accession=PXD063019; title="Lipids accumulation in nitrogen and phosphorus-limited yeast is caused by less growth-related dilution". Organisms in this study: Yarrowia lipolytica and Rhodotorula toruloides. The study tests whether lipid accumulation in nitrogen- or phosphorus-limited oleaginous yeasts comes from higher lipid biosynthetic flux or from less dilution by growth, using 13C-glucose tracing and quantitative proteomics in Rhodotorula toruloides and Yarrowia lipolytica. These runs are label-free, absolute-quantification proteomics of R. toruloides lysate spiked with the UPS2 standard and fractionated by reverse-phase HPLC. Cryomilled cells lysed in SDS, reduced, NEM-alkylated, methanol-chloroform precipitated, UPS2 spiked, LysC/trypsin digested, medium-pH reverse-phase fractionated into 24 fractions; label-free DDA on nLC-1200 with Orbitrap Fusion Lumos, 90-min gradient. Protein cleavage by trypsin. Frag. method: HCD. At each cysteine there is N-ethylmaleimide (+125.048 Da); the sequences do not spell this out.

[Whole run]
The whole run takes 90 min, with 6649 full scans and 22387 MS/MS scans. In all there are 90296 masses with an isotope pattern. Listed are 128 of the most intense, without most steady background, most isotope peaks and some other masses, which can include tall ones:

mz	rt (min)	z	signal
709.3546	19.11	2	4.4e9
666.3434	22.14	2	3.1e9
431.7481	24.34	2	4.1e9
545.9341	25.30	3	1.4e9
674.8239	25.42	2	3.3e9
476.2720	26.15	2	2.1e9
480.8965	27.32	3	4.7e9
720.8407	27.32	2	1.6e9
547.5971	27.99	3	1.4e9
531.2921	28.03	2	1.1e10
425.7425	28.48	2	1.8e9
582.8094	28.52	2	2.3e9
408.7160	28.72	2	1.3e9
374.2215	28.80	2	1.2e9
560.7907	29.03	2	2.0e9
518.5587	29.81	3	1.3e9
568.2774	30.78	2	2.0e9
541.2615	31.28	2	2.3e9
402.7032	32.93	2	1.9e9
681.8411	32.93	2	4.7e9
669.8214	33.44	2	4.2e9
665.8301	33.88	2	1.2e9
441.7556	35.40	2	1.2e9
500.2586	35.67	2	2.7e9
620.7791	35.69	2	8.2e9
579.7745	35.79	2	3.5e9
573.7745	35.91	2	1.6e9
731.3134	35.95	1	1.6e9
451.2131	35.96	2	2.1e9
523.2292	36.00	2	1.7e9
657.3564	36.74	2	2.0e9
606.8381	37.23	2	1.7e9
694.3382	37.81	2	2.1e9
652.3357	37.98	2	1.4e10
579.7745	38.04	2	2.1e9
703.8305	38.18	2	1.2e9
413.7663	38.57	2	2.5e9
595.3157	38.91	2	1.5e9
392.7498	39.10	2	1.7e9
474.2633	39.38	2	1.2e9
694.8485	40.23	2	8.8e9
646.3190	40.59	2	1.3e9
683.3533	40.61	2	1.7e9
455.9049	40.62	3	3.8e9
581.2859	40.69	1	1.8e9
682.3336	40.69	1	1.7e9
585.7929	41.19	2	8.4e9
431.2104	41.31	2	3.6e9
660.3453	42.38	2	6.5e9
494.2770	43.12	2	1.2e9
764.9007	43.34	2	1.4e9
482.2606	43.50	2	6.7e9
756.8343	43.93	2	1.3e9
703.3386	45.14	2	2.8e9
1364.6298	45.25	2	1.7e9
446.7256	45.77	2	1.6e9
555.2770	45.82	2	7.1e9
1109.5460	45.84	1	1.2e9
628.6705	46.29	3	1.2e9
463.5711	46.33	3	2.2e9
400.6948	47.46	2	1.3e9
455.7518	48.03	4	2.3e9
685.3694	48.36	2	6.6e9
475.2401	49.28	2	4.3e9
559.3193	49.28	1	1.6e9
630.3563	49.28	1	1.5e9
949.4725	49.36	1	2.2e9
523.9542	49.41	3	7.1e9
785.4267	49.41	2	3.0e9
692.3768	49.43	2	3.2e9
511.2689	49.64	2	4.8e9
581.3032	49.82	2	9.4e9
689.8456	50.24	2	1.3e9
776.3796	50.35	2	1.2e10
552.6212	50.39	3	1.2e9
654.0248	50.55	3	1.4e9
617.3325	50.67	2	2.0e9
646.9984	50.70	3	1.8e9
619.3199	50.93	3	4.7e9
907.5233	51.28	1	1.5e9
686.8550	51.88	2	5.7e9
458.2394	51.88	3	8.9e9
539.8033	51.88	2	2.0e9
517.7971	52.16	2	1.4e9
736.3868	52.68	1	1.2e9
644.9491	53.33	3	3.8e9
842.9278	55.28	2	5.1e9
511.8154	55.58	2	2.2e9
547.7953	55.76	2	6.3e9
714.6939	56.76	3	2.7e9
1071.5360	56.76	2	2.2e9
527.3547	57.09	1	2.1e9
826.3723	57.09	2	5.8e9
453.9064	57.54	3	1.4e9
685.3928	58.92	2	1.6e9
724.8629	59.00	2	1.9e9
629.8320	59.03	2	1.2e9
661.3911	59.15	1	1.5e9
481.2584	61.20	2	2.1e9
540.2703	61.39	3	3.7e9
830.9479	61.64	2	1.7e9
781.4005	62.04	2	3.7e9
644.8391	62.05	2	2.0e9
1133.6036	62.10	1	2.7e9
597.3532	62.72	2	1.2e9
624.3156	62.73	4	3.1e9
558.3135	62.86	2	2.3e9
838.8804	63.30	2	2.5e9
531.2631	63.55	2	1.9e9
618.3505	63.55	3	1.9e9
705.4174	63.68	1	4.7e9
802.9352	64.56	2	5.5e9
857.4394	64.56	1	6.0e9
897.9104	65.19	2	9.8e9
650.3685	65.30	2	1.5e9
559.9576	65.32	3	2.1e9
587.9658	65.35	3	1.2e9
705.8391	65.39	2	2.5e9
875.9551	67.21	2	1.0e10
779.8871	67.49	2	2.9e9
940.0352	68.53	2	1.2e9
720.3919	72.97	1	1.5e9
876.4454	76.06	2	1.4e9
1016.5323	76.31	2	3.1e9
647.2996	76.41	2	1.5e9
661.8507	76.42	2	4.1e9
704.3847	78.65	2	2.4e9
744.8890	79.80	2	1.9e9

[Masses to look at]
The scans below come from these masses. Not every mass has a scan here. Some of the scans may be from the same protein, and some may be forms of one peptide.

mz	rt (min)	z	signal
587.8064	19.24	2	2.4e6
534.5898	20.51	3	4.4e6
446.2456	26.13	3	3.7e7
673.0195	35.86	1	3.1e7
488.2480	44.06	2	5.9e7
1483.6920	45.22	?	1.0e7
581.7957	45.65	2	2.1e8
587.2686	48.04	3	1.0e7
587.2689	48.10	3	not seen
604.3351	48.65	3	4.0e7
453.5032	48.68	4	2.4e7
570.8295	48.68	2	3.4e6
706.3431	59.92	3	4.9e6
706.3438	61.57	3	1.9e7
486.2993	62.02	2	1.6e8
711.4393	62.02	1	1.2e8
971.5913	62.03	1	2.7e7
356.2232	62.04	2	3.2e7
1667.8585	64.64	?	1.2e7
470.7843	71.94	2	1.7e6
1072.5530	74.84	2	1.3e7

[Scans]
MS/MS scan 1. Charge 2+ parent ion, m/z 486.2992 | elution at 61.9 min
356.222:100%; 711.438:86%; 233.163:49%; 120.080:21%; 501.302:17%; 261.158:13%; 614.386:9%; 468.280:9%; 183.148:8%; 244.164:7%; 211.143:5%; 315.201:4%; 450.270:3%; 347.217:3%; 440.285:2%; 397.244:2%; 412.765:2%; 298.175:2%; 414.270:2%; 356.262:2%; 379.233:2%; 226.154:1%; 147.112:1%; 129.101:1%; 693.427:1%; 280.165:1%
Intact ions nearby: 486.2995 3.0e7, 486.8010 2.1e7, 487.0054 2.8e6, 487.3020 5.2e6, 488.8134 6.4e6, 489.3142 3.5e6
Best candidate: FLPLSVAPK, 99%
Protein: FGENESH: predicted gene_3.244 protein (FGENESH: predicted gene_3.244, A0A0K3CBC3)
Annotation: 147.112 -> y1, 244.164 -> y2, 315.201 -> y3, 414.270 -> y4, 501.302 -> y5, 614.386 -> y6, 711.438 -> y7, 356.222 -> y7(2+), 412.765 -> y8(2+), 261.158 -> b2, 129.101 -> y1-H2O, 226.154 -> y2-H2O, 298.175 -> y3-NH3, 397.244 -> y4-NH3, 693.427 -> y7-H2O, 347.217 -> y7-H2O(2+), 233.163 -> a2, 183.148 -> int LP-CO, 211.143 -> int LP, 468.280 -> int PLSVA, 120.080 -> imm. F

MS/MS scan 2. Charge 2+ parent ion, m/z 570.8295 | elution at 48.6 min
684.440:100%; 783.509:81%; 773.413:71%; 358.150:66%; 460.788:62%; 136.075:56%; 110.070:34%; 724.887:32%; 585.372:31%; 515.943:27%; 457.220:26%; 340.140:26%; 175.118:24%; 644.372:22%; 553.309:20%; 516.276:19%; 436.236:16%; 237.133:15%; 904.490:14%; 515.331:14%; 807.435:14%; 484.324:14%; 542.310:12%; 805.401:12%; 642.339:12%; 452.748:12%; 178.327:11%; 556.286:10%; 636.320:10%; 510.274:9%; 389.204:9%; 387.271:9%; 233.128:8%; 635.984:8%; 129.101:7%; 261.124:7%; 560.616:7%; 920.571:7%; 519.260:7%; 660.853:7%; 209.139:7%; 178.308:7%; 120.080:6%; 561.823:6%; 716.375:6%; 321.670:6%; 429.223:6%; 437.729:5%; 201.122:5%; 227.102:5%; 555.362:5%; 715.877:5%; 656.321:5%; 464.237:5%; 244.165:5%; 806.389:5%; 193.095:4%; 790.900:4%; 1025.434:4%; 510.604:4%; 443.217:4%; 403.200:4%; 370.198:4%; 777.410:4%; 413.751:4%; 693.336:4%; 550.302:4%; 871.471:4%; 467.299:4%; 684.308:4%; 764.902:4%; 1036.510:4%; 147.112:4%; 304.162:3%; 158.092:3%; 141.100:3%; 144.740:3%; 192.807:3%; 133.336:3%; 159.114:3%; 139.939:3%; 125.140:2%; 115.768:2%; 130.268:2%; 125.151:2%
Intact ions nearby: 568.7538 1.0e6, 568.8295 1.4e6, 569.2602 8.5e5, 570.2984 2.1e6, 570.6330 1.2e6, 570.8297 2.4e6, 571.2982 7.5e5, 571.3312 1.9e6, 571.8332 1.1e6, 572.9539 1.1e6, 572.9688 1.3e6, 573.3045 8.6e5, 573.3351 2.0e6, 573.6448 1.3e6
Best candidate: GYHVVTPLVR, 99%
Protein: SURF1-like protein (FGENESH: predicted gene_5.424, A0A0K3CDM5)
Annotation: 175.118 -> y1, 387.271 -> y3, 484.324 -> y4, 585.372 -> y5, 684.440 -> y6, 783.509 -> y7, 920.571 -> y8, 460.788 -> y8(2+), 358.150 -> b3, 457.220 -> b4, 556.286 -> b5, 158.092 -> y1-NH3, 467.299 -> y4-NH3, 340.140 -> b3-H2O, 193.095 -> a2, 429.223 -> a4, 561.823 -> precursor-H2O(2+), 201.122 -> int VT, 209.139 -> int HV-CO, 237.133 -> int HV, 110.070 -> imm. H, 136.075 -> imm. Y

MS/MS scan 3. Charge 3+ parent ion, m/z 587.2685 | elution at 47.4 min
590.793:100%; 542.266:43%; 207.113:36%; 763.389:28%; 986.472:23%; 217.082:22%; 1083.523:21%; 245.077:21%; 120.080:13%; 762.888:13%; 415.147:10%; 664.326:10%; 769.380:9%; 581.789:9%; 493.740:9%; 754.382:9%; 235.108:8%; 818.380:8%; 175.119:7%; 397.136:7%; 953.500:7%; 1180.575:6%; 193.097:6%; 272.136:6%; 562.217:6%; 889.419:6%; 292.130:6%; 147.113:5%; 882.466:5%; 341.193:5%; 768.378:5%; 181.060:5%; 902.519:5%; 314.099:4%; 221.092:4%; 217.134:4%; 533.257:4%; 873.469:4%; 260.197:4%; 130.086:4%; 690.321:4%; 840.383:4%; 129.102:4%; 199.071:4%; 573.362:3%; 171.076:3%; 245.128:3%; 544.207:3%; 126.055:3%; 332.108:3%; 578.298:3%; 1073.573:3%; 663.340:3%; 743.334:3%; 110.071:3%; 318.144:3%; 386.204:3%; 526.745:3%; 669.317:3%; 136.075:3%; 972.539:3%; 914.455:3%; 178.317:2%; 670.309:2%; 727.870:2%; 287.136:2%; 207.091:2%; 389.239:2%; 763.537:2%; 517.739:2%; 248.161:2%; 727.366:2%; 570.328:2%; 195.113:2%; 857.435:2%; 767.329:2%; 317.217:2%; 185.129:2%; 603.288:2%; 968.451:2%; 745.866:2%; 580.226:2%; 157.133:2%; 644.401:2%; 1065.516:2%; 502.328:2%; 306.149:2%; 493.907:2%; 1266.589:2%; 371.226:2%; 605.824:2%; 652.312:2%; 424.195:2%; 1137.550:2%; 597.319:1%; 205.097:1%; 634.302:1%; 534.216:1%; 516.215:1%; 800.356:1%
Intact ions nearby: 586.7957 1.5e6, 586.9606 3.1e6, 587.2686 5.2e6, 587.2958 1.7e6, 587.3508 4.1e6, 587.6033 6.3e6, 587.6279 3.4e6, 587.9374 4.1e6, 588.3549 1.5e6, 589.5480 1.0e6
Best candidate: DESTFPPPAGASFDGHK, 99%
Protein: FGENESH: predicted gene_3.244 protein (FGENESH: predicted gene_3.244, A0A0K3CBC3)
Annotation: 147.113 -> y1, 341.193 -> y3, 603.288 -> y5, 690.321 -> y6, 818.380 -> y8, 889.419 -> y9, 986.472 -> y10, 493.740 -> y10(2+), 1083.523 -> y11, 542.266 -> y11(2+), 1180.575 -> y12, 590.793 -> y12(2+), 664.326 -> y13(2+), 245.077 -> b2, 332.108 -> b3, 580.226 -> b5, 129.102 -> y1-H2O, 130.086 -> y1-NH3, 968.451 -> y10-H2O, 1065.516 -> y11-H2O, 533.257 -> y11-H2O(2+), 581.789 -> y12-H2O(2+), 314.099 -> b3-H2O, 415.147 -> b4-H2O, 562.217 -> b5-H2O, 217.082 -> a2, 195.113 -> int PP, 217.134 -> int FP-CO, 245.128 -> int FP, 287.136 -> int AGAS, 110.071 -> imm. H, 120.080 -> imm. F
Likely interfering peptide: SFAENHTVDNAAIELK [z=3] - 235.108 -> b2, 260.197 -> y2, 389.239 -> y3, 502.328 -> y4, 573.362 -> y5, 644.401 -> y6, 873.469 -> y8, 972.539 -> y9

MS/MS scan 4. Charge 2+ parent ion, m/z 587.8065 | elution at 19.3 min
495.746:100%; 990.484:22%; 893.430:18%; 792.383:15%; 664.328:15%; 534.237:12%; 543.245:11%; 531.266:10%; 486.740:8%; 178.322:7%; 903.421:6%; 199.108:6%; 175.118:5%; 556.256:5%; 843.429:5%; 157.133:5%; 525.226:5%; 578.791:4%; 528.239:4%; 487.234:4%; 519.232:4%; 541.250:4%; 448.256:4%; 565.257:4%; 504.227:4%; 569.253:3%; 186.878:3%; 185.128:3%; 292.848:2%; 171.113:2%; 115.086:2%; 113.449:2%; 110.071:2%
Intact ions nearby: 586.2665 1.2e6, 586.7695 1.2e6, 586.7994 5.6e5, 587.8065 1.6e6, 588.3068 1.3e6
Best candidate: LAPTQSETTAR, 99%
Protein: FGENESH: predicted gene_3.244 protein (FGENESH: predicted gene_3.244, A0A0K3CBC3)
Annotation: 175.118 -> y1, 664.328 -> y6, 792.383 -> y7, 893.430 -> y8, 990.484 -> y9, 495.746 -> y9(2+), 531.266 -> y10(2+), 185.128 -> b2, 486.740 -> y9-H2O(2+), 487.234 -> y9-NH3(2+), 157.133 -> a2, 171.113 -> int PT-CO, 199.108 -> int PT, 543.245 -> int PTQSE

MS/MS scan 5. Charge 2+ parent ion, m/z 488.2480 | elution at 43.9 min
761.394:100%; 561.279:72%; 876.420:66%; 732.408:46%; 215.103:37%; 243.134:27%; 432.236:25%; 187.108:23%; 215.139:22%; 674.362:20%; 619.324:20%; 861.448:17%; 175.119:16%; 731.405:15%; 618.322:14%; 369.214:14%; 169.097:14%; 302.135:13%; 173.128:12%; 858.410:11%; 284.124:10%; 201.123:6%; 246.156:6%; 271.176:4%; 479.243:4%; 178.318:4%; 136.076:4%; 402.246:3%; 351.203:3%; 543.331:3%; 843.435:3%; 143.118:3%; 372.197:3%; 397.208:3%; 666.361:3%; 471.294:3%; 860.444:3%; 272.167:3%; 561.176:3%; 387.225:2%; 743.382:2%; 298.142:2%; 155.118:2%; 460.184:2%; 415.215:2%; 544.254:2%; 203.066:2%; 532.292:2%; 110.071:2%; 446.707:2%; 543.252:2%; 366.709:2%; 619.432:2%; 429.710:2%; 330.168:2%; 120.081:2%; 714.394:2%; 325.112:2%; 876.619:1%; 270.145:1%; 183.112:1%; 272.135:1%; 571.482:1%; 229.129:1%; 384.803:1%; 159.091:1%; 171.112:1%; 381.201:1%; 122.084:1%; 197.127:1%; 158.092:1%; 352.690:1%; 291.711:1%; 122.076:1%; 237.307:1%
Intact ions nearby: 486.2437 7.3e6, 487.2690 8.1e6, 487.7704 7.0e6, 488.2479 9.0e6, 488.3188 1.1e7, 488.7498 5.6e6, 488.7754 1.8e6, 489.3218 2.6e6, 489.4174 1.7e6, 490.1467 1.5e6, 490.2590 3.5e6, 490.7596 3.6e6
Best candidate: VDSIEWAR, 99%
Protein: FGENESH: predicted gene_3.244 protein (FGENESH: predicted gene_3.244, A0A0K3CBC3)
Annotation: 175.119 -> y1, 246.156 -> y2, 432.236 -> y3, 561.279 -> y4, 674.362 -> y5, 761.394 -> y6, 381.201 -> y6(2+), 876.420 -> y7, 215.103 -> b2, 302.135 -> b3, 415.215 -> b4, 158.092 -> y1-NH3, 229.129 -> y2-NH3, 272.135 -> y4-H2O(2+), 743.382 -> y6-H2O, 372.197 -> y6-H2O(2+), 858.410 -> y7-H2O, 429.710 -> y7-H2O(2+), 284.124 -> b3-H2O, 397.208 -> b4-H2O, 187.108 -> a2, 387.225 -> a4, 479.243 -> precursor-H2O(2+), 173.128 -> int SI-CO, 183.112 -> int SI-H2O, 201.123 -> int SI, 203.066 -> int DS, 330.168 -> int SIE, 159.091 -> imm. W
Likely interfering peptide: IEISELNR [z=2] - 243.134 -> b2, 402.246 -> y3, 618.322 -> y5, 731.405 -> y6, 860.444 -> y7

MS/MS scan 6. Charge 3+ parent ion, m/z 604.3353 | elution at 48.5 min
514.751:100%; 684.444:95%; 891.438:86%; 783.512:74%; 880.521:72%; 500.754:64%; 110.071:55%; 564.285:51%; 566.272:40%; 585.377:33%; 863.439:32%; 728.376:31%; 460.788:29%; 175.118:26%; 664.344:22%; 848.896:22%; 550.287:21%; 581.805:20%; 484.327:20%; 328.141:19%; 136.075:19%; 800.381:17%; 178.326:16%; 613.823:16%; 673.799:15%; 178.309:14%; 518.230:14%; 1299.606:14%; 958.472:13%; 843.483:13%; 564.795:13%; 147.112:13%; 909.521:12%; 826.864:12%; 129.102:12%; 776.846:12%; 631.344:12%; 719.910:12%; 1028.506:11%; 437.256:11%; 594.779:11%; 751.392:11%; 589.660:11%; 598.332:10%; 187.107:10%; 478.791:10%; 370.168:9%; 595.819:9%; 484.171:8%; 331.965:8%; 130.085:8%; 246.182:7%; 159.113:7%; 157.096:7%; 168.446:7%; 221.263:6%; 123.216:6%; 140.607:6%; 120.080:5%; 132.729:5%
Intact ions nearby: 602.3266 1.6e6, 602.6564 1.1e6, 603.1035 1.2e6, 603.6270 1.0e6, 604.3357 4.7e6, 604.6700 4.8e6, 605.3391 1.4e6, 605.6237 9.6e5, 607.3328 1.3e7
Compared with scan 2, this peptide measures about 670.34 Da heavier. Recurring here: scan 2's y1, y4, y5, y6, y7 and y8(2+). Shifted by that mass: scan 2's b3 to 1028.506 (b9 here).
Best candidate: TRDGQLGYHVVTPLVR, 99%
Protein: SURF1-like protein (FGENESH: predicted gene_5.424, A0A0K3CDM5)
Annotation: 175.118 -> y1, 484.327 -> y4, 585.377 -> y5, 684.444 -> y6, 783.512 -> y7, 460.788 -> y8(2+), 719.910 -> y13(2+), 728.376 -> b7, 891.438 -> b8, 1028.506 -> b9, 514.751 -> b9(2+), 564.285 -> b10(2+), 613.823 -> b11(2+), 664.344 -> b12(2+), 863.439 -> a8, 598.332 -> precursor-H2O(3+), 437.256 -> int HVVT, 110.071 -> imm. H, 136.075 -> imm. Y

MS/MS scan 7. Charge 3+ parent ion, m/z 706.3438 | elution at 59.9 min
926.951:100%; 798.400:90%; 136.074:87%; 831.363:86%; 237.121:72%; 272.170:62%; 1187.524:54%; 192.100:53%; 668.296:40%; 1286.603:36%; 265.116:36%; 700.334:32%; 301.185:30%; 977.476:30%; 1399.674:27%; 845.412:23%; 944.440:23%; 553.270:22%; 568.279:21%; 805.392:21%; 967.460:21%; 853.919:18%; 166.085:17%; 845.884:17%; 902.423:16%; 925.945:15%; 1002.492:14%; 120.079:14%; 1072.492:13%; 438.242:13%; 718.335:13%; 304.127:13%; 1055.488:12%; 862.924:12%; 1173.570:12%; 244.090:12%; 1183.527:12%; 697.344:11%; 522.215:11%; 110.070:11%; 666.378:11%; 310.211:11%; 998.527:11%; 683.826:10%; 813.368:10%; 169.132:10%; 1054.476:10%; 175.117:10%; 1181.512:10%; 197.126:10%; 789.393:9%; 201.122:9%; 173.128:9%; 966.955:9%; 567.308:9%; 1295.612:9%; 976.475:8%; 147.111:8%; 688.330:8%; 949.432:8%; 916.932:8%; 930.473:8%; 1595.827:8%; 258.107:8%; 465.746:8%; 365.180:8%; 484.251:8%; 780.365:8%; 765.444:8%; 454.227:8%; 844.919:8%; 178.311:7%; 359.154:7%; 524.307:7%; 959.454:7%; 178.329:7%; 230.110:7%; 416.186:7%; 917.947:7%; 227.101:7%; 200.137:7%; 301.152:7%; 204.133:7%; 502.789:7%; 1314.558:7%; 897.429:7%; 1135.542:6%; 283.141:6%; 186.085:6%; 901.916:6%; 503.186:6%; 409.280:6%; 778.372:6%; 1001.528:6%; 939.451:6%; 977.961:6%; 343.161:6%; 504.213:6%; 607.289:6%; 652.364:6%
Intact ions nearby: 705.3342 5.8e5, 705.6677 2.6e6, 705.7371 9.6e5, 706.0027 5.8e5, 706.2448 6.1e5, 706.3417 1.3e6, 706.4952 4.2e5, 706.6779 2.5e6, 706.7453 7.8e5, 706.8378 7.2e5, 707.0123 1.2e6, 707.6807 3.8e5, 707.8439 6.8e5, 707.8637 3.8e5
Best candidate: YTGAEPVLVDQIYDDHPGK, 99%
Protein: SURF1-like protein (FGENESH: predicted gene_5.424, A0A0K3CDM5)
Annotation: 147.111 -> y1, 204.133 -> y2, 301.185 -> y3, 438.242 -> y4, 553.270 -> y5, 668.296 -> y6, 831.363 -> y7, 416.186 -> y7(2+), 944.440 -> y8, 1072.492 -> y9, 1187.524 -> y10, 1286.603 -> y11, 1399.674 -> y12, 700.334 -> y12(2+), 798.400 -> y14(2+), 862.924 -> y15(2+), 926.951 -> y17(2+), 977.476 -> y18(2+), 265.116 -> b2, 522.215 -> b5, 718.335 -> b7, 1173.570 -> b11, 789.393 -> y14-H2O(2+), 853.919 -> y15-H2O(2+), 917.947 -> y17-H2O(2+), 304.127 -> b3-H2O, 237.121 -> a2, 169.132 -> int PV-CO, 197.126 -> int PV, 227.101 -> int EP, 230.110 -> int TGA, 244.090 -> int DQ, 258.107 -> int GAE, 310.211 -> int PVL, 343.161 -> int VDQ, 359.154 -> int TGAE, 409.280 -> int PVLV, 524.307 -> int PVLVD, 652.364 -> int PVLVDQ, 110.070 -> imm. H, 136.074 -> imm. Y

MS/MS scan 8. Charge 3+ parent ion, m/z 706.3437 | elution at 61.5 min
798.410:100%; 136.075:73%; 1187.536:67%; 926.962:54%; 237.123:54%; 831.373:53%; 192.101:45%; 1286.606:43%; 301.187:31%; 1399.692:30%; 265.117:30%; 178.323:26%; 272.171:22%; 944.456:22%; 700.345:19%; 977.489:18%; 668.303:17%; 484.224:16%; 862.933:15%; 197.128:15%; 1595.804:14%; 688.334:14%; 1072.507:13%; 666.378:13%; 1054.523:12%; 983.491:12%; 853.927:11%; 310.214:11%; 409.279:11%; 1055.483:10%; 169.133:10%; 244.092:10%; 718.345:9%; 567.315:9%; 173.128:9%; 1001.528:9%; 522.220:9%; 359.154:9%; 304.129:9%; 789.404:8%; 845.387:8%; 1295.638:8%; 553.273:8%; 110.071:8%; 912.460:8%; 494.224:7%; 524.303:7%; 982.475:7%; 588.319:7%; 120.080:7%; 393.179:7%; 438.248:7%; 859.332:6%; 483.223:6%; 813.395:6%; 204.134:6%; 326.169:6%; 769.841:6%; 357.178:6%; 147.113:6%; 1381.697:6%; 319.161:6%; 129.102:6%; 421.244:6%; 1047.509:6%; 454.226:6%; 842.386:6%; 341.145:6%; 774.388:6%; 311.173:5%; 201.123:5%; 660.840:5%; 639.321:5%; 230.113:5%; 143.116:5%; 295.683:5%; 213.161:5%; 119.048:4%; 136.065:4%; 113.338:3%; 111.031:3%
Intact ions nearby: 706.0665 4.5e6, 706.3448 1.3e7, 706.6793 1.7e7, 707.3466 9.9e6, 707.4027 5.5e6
Same precursor as scan 7, but 2 min later. Recurring here: scan 7's y10, y11, y12, y12(2+), y14(2+), y15(2+), y17(2+) and y18(2+).
Best candidate: YTGAEPVLVDQIYDDHPGK, 99%
Protein: SURF1-like protein (FGENESH: predicted gene_5.424, A0A0K3CDM5)
Annotation: 147.113 -> y1, 204.134 -> y2, 301.187 -> y3, 438.248 -> y4, 553.273 -> y5, 668.303 -> y6, 831.373 -> y7, 944.456 -> y8, 1072.507 -> y9, 1187.536 -> y10, 1286.606 -> y11, 1399.692 -> y12, 700.345 -> y12(2+), 1595.804 -> y14, 798.410 -> y14(2+), 862.933 -> y15(2+), 926.962 -> y17(2+), 977.489 -> y18(2+), 265.117 -> b2, 393.179 -> b4, 522.220 -> b5, 718.345 -> b7, 129.102 -> y1-H2O, 1055.483 -> y9-NH3, 1381.697 -> y12-H2O, 789.404 -> y14-H2O(2+), 853.927 -> y15-H2O(2+), 304.129 -> b3-H2O, 237.123 -> a2, 494.224 -> a5, 169.133 -> int PV-CO, 197.128 -> int PV, 213.161 -> int VL, 230.113 -> int TGA, 244.092 -> int DQ, 310.214 -> int PVL, 357.178 -> int DQI, 110.071 -> imm. H, 136.075 -> imm. Y

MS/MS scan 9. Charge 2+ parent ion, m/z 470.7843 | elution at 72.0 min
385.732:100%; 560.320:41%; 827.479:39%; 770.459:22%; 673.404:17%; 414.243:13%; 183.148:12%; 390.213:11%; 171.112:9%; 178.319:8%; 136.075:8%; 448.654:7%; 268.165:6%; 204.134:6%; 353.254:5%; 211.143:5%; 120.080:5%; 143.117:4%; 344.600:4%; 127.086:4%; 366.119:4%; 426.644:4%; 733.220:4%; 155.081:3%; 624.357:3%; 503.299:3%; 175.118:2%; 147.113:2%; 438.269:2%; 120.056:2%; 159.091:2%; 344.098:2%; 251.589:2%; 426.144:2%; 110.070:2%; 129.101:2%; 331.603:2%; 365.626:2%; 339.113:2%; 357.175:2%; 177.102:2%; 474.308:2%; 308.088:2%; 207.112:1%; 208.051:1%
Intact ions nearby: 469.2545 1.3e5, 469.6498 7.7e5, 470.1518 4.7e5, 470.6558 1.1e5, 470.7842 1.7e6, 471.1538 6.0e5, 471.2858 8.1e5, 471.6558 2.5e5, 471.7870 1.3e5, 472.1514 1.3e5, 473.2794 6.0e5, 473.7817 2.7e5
Best candidate: LGPLGLWGK, 99%
Protein: FGENESH: predicted gene_3.244 protein (FGENESH: predicted gene_3.244, A0A0K3CBC3)
Annotation: 147.113 -> y1, 204.134 -> y2, 390.213 -> y3, 503.299 -> y4, 560.320 -> y5, 673.404 -> y6, 770.459 -> y7, 385.732 -> y7(2+), 827.479 -> y8, 414.243 -> y8(2+), 171.112 -> b2, 268.165 -> b3, 438.269 -> b5, 129.101 -> y1-H2O, 143.117 -> a2, 127.086 -> int GP-CO, 155.081 -> int GP, 183.148 -> int PL-CO, 211.143 -> int PL, 159.091 -> imm. W

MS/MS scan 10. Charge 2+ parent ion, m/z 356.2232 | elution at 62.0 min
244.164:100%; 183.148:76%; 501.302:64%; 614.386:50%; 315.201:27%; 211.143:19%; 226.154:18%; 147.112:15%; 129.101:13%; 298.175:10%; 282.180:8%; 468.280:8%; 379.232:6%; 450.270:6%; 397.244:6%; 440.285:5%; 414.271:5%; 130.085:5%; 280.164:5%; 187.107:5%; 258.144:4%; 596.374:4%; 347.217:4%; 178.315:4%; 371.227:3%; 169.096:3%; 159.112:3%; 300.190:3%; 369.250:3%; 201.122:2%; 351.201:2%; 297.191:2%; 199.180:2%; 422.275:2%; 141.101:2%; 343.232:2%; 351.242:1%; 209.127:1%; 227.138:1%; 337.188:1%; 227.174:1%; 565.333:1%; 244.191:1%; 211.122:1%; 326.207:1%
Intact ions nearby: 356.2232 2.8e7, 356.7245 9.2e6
Relative to scan 1, this peptide measures about 260.15 Da lighter. The two peak together, so the shorter may have broken off the longer in the ion source. Recurring here: that scan's y1, y2, y3, y4, y5 and y6.
Best candidate: PLSVAPK, 99%
Protein: FGENESH: predicted gene_3.244 protein (FGENESH: predicted gene_3.244, A0A0K3CBC3)
Annotation: 147.112 -> y1, 244.164 -> y2, 315.201 -> y3, 414.271 -> y4, 501.302 -> y5, 614.386 -> y6, 211.143 -> b2, 298.175 -> b3, 397.244 -> b4, 468.280 -> b5, 565.333 -> b6, 129.101 -> y1-H2O, 130.085 -> y1-NH3, 226.154 -> y2-H2O, 227.138 -> y2-NH3, 297.191 -> y3-H2O, 596.374 -> y6-H2O, 280.164 -> b3-H2O, 379.232 -> b4-H2O, 450.270 -> b5-H2O, 183.148 -> a2, 369.250 -> a4, 440.285 -> a5, 347.217 -> precursor-H2O(2+), 141.101 -> int AP-CO, 159.112 -> int SV-CO, 169.096 -> int AP, 187.107 -> int SV, 201.122 -> int LS, 258.144 -> int SVA, 282.180 -> int LSV-H2O, 300.190 -> int LSV, 371.227 -> int LSVA

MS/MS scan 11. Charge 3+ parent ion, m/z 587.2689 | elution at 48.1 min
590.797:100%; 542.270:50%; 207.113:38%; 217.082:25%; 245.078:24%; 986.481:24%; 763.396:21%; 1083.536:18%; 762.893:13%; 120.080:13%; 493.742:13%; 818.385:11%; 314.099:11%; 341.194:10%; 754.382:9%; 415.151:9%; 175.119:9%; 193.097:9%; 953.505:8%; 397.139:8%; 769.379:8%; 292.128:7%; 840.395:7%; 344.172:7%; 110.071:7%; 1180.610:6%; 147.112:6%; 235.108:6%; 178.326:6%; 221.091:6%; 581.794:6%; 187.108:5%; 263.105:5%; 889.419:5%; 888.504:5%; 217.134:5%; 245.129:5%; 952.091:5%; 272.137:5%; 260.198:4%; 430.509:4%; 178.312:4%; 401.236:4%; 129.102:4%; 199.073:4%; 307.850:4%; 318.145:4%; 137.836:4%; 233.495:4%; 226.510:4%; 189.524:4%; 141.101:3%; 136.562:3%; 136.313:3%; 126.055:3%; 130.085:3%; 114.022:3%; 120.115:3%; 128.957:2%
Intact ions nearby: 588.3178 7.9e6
The same precursor as scan 3. The peaks in common include scan 3's y3, y8, y9, y10, y10(2+), y11, y11(2+) and y12(2+).
Best candidate: DESTFPPPAGASFDGHK, 99%
Protein: FGENESH: predicted gene_3.244 protein (FGENESH: predicted gene_3.244, A0A0K3CBC3)
Annotation: 147.112 -> y1, 341.194 -> y3, 818.385 -> y8, 889.419 -> y9, 986.481 -> y10, 493.742 -> y10(2+), 1083.536 -> y11, 542.270 -> y11(2+), 590.797 -> y12(2+), 245.078 -> b2, 129.102 -> y1-H2O, 130.085 -> y1-NH3, 581.794 -> y12-H2O(2+), 314.099 -> b3-H2O, 415.151 -> b4-H2O, 217.082 -> a2, 207.113 -> int SF-CO, 217.134 -> int FP-CO, 235.108 -> int SF, 245.129 -> int FP, 263.105 -> int FD, 110.071 -> imm. H, 120.080 -> imm. F

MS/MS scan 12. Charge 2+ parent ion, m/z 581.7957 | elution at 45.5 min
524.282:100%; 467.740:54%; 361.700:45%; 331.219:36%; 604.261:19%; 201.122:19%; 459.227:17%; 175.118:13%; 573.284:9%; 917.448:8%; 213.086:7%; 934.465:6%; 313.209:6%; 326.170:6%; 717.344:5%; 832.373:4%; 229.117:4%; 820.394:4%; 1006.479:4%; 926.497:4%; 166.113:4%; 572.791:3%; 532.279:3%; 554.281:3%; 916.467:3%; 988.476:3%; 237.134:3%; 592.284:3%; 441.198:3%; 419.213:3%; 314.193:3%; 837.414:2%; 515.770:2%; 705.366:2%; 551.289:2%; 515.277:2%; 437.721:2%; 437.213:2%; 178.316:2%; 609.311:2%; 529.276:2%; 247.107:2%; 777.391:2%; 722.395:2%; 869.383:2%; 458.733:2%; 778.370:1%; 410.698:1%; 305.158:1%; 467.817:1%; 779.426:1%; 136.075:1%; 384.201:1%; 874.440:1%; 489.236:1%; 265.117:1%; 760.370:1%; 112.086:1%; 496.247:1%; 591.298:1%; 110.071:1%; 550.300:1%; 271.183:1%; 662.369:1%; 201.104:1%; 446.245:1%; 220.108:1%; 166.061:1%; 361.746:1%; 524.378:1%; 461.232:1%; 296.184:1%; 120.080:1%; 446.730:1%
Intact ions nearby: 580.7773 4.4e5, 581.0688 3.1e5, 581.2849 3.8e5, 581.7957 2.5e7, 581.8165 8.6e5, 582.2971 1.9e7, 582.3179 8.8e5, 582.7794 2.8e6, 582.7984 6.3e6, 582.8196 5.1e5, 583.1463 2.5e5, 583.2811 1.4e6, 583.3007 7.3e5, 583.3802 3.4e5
Best candidate: DLPDLYDRR, 99%
Protein: FGENESH: predicted gene_3.244 protein (FGENESH: predicted gene_3.244, A0A0K3CBC3)
Annotation: 175.118 -> y1, 331.219 -> y2, 446.245 -> y3, 609.311 -> y4, 305.158 -> y4(2+), 722.395 -> y5, 361.700 -> y5(2+), 837.414 -> y6, 419.213 -> y6(2+), 934.465 -> y7, 467.740 -> y7(2+), 524.282 -> y8(2+), 229.117 -> b2, 326.170 -> b3, 441.198 -> b4, 554.281 -> b5, 717.344 -> b6, 832.373 -> b7, 988.476 -> b8, 313.209 -> y2-H2O, 314.193 -> y2-NH3, 591.298 -> y4-H2O, 592.284 -> y4-NH3, 705.366 -> y5-NH3, 820.394 -> y6-NH3, 410.698 -> y6-NH3(2+), 916.467 -> y7-H2O, 917.448 -> y7-NH3, 458.733 -> y7-H2O(2+), 459.227 -> y7-NH3(2+), 515.277 -> y8-H2O(2+), 515.770 -> y8-NH3(2+), 201.122 -> a2, 572.791 -> precursor-H2O(2+), 573.284 -> precursor-NH3(2+), 213.086 -> int PD, 489.236 -> int PDLY, 604.261 -> int PDLYD, 112.086 -> imm. R-NH3, 136.075 -> imm. Y

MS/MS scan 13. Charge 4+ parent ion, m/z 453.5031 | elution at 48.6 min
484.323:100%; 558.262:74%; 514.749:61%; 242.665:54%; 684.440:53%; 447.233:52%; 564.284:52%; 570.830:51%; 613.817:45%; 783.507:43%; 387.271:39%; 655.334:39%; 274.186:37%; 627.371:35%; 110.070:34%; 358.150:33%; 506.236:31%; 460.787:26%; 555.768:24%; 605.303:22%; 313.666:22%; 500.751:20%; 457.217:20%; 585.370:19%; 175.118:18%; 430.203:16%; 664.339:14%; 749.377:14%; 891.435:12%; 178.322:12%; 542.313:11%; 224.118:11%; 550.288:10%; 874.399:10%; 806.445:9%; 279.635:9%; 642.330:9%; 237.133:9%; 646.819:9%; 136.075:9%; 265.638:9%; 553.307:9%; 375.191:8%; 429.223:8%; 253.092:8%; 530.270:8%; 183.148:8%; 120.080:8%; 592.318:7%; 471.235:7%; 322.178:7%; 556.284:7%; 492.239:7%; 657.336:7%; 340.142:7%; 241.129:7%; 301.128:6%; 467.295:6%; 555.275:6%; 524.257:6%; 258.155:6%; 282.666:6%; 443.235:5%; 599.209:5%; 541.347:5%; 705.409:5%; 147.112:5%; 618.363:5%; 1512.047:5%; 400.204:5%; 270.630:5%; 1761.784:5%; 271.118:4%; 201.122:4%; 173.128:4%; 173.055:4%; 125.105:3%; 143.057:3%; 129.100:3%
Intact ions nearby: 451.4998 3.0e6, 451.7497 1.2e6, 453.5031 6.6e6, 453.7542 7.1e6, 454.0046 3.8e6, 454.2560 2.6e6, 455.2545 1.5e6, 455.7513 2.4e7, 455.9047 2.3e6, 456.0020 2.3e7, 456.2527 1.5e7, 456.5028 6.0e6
Same neutral mass as scan 6, in a different charge state and at about the same time. Recurring here: scan 6's b11(2+), b12(2+), y1, y4, y5, y6, y7 and y8(2+).
Best candidate: TRDGQLGYHVVTPLVR, 99%
Protein: SURF1-like protein (FGENESH: predicted gene_5.424, A0A0K3CDM5)
Annotation: 175.118 -> y1, 274.186 -> y2, 387.271 -> y3, 484.323 -> y4, 242.665 -> y4(2+), 585.370 -> y5, 684.440 -> y6, 783.507 -> y7, 460.787 -> y8(2+), 542.313 -> y9(2+), 570.830 -> y10(2+), 627.371 -> y11(2+), 258.155 -> b2, 430.203 -> b4, 558.262 -> b5, 279.635 -> b5(2+), 891.435 -> b8, 514.749 -> b9(2+), 564.284 -> b10(2+), 613.817 -> b11(2+), 664.339 -> b12(2+), 467.295 -> y4-NH3, 618.363 -> y11-H2O(2+), 241.129 -> b2-NH3, 270.630 -> b5-H2O(2+), 271.118 -> b5-NH3(2+), 874.399 -> b8-NH3, 506.236 -> b9-NH3(2+), 555.275 -> b10-H2O(2+), 555.768 -> b10-NH3(2+), 605.303 -> b11-NH3(2+), 655.334 -> b12-H2O(2+), 530.270 -> a5, 173.055 -> int DG, 173.128 -> int VT-CO, 201.122 -> int VT, 237.133 -> int HV, 301.128 -> int YH, 358.150 -> int GYH, 457.217 -> int RDGQ, 471.235 -> int LGYH, 110.070 -> imm. H, 136.075 -> imm. Y

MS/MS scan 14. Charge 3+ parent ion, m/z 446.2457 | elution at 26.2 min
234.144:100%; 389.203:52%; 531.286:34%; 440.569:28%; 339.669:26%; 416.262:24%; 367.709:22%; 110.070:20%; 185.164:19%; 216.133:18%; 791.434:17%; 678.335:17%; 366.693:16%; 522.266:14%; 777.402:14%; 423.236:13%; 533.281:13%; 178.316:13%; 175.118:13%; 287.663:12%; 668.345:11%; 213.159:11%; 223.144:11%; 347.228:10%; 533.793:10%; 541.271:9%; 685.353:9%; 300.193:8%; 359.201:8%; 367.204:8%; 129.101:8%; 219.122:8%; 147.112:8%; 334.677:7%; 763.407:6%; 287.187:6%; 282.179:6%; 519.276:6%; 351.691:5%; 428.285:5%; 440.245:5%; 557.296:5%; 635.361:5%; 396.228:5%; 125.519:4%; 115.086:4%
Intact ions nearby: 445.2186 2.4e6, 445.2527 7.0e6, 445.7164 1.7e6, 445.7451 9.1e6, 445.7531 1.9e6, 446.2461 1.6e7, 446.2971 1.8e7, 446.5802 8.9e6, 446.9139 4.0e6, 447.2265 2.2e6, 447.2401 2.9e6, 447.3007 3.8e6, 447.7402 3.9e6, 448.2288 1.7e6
Best candidate: NRFRQIYSPR, 99%
Protein: FGENESH: predicted gene_3.244 protein (FGENESH: predicted gene_3.244, A0A0K3CBC3)
Annotation: 175.118 -> y1, 359.201 -> y3, 522.266 -> y4, 763.407 -> y6, 533.793 -> y8(2+), 287.663 -> b4(2+), 351.691 -> b5(2+), 533.281 -> b8(2+), 557.296 -> b4-NH3, 685.353 -> b5-NH3, 440.245 -> precursor-H2O(3+), 440.569 -> precursor-NH3(3+)

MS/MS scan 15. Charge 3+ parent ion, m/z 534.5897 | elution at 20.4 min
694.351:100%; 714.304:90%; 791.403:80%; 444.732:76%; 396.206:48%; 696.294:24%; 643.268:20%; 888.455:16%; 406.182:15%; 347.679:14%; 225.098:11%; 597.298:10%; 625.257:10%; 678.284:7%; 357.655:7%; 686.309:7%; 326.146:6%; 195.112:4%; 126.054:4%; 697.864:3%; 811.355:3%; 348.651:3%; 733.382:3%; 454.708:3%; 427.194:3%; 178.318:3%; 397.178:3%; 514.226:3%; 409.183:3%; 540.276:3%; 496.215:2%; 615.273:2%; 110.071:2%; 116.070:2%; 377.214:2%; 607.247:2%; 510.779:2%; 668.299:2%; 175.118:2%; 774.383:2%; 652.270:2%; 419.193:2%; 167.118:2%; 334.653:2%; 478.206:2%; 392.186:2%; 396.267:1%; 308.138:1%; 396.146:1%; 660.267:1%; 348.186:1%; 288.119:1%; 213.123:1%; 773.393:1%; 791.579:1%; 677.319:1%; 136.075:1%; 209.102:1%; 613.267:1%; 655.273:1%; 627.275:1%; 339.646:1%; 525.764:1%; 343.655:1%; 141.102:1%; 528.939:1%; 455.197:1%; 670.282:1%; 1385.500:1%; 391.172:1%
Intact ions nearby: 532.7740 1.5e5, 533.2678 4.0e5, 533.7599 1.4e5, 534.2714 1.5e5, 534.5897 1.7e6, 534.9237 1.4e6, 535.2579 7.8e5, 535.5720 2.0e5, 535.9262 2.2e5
Best candidate: SHTTSEAPPPGYTTR, 99%
Protein: VASt domain-containing protein (FGENESH: predicted gene_8.201, A0A0K3CJ17)
Annotation: 175.118 -> y1, 377.214 -> y3, 540.276 -> y4, 597.298 -> y5, 694.351 -> y6, 347.679 -> y6(2+), 791.403 -> y7, 396.206 -> y7(2+), 888.455 -> y8, 444.732 -> y8(2+), 225.098 -> b2, 326.146 -> b3, 427.194 -> b4, 514.226 -> b5, 643.268 -> b6, 714.304 -> b7, 357.655 -> b7(2+), 811.355 -> b8, 406.182 -> b8(2+), 454.708 -> b9(2+), 677.319 -> y6-NH3, 773.393 -> y7-H2O, 774.383 -> y7-NH3, 308.138 -> b3-H2O, 409.183 -> b4-H2O, 496.215 -> b5-H2O, 625.257 -> b6-H2O, 696.294 -> b7-H2O, 348.651 -> b7-H2O(2+), 397.178 -> b8-H2O(2+), 615.273 -> a6, 686.309 -> a7, 167.118 -> int PP-CO, 195.112 -> int PP, 288.119 -> int SEA, 419.193 -> int PGYT, 110.071 -> imm. H, 136.075 -> imm. Y

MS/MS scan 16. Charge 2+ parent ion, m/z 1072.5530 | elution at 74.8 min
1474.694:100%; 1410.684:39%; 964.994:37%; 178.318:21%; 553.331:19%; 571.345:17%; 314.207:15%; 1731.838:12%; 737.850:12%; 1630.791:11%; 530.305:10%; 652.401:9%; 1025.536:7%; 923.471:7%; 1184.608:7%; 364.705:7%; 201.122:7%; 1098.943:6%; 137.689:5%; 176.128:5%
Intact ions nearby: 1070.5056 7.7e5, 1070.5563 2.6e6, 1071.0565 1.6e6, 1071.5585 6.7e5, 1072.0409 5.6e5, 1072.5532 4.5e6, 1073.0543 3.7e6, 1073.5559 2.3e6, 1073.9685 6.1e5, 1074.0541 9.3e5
Best candidate: TVLVTGVPEELLNQSNM[Oxidation]QR, 90%
Protein: FGENESH: predicted gene_3.244 protein (FGENESH: predicted gene_3.244, A0A0K3CBC3)
Annotation: 1474.694 -> y12, 737.850 -> y12(2+), 1630.791 -> y14, 1731.838 -> y15, 201.122 -> b2, 314.207 -> b3, 571.345 -> b6, 1025.536 -> b10, 1184.608 -> y10-CH4SO, 553.331 -> b6-H2O, 652.401 -> b7-H2O

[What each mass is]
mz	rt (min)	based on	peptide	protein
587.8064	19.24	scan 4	LAPTQSETTAR	FGENESH: predicted gene_3.244 protein (A0A0K3CBC3)
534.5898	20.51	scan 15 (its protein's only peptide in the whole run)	SHTTSEAPPPGYTTR	VASt domain-containing protein (A0A0K3CJ17) (rests on one peptide)
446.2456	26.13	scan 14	NRFRQIYSPR	FGENESH: predicted gene_3.244 protein (A0A0K3CBC3)
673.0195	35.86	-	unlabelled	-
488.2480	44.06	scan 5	VDSIEWAR	FGENESH: predicted gene_3.244 protein (A0A0K3CBC3)
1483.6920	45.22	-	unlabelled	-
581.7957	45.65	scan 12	DLPDLYDRR	FGENESH: predicted gene_3.244 protein (A0A0K3CBC3)
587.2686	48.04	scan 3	DESTFPPPAGASFDGHK	FGENESH: predicted gene_3.244 protein (A0A0K3CBC3)
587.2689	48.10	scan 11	DESTFPPPAGASFDGHK	FGENESH: predicted gene_3.244 protein (A0A0K3CBC3)
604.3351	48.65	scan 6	TRDGQLGYHVVTPLVR	SURF1-like protein (A0A0K3CDM5)
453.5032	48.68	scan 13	TRDGQLGYHVVTPLVR	SURF1-like protein (A0A0K3CDM5)
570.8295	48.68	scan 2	GYHVVTPLVR	SURF1-like protein (A0A0K3CDM5)
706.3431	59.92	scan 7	YTGAEPVLVDQIYDDHPGK	SURF1-like protein (A0A0K3CDM5)
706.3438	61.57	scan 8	YTGAEPVLVDQIYDDHPGK	SURF1-like protein (A0A0K3CDM5)
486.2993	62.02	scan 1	FLPLSVAPK	FGENESH: predicted gene_3.244 protein (A0A0K3CBC3)
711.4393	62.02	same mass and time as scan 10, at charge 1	PLSVAPK	FGENESH: predicted gene_3.244 protein (A0A0K3CBC3)
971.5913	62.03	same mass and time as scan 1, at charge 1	FLPLSVAPK	FGENESH: predicted gene_3.244 protein (A0A0K3CBC3)
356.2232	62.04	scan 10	PLSVAPK	FGENESH: predicted gene_3.244 protein (A0A0K3CBC3)
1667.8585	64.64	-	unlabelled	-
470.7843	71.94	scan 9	LGPLGLWGK	FGENESH: predicted gene_3.244 protein (A0A0K3CBC3)
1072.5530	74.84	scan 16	TVLVTGVPEELLNQSNM[Oxidation]QR	FGENESH: predicted gene_3.244 protein (A0A0K3CBC3)

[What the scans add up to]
- Scans 1, 3, 4, 5, 9, 10, 11, 12, 14 and 16: 9 peptides of FGENESH: predicted gene_3.244 protein (FGENESH: predicted gene_3.244, A0A0K3CBC3). These scans cover residues 61-70, 212-230, 250-258, 316-324, 326-333, 735-743, 770-780 and 783-799 of its 891 residues.
- Scans 2, 6, 7, 8 and 13: 3 peptides of SURF1-like protein (FGENESH: predicted gene_5.424, A0A0K3CDM5). These scans cover residues 146-161 and 231-249 of its 309 residues.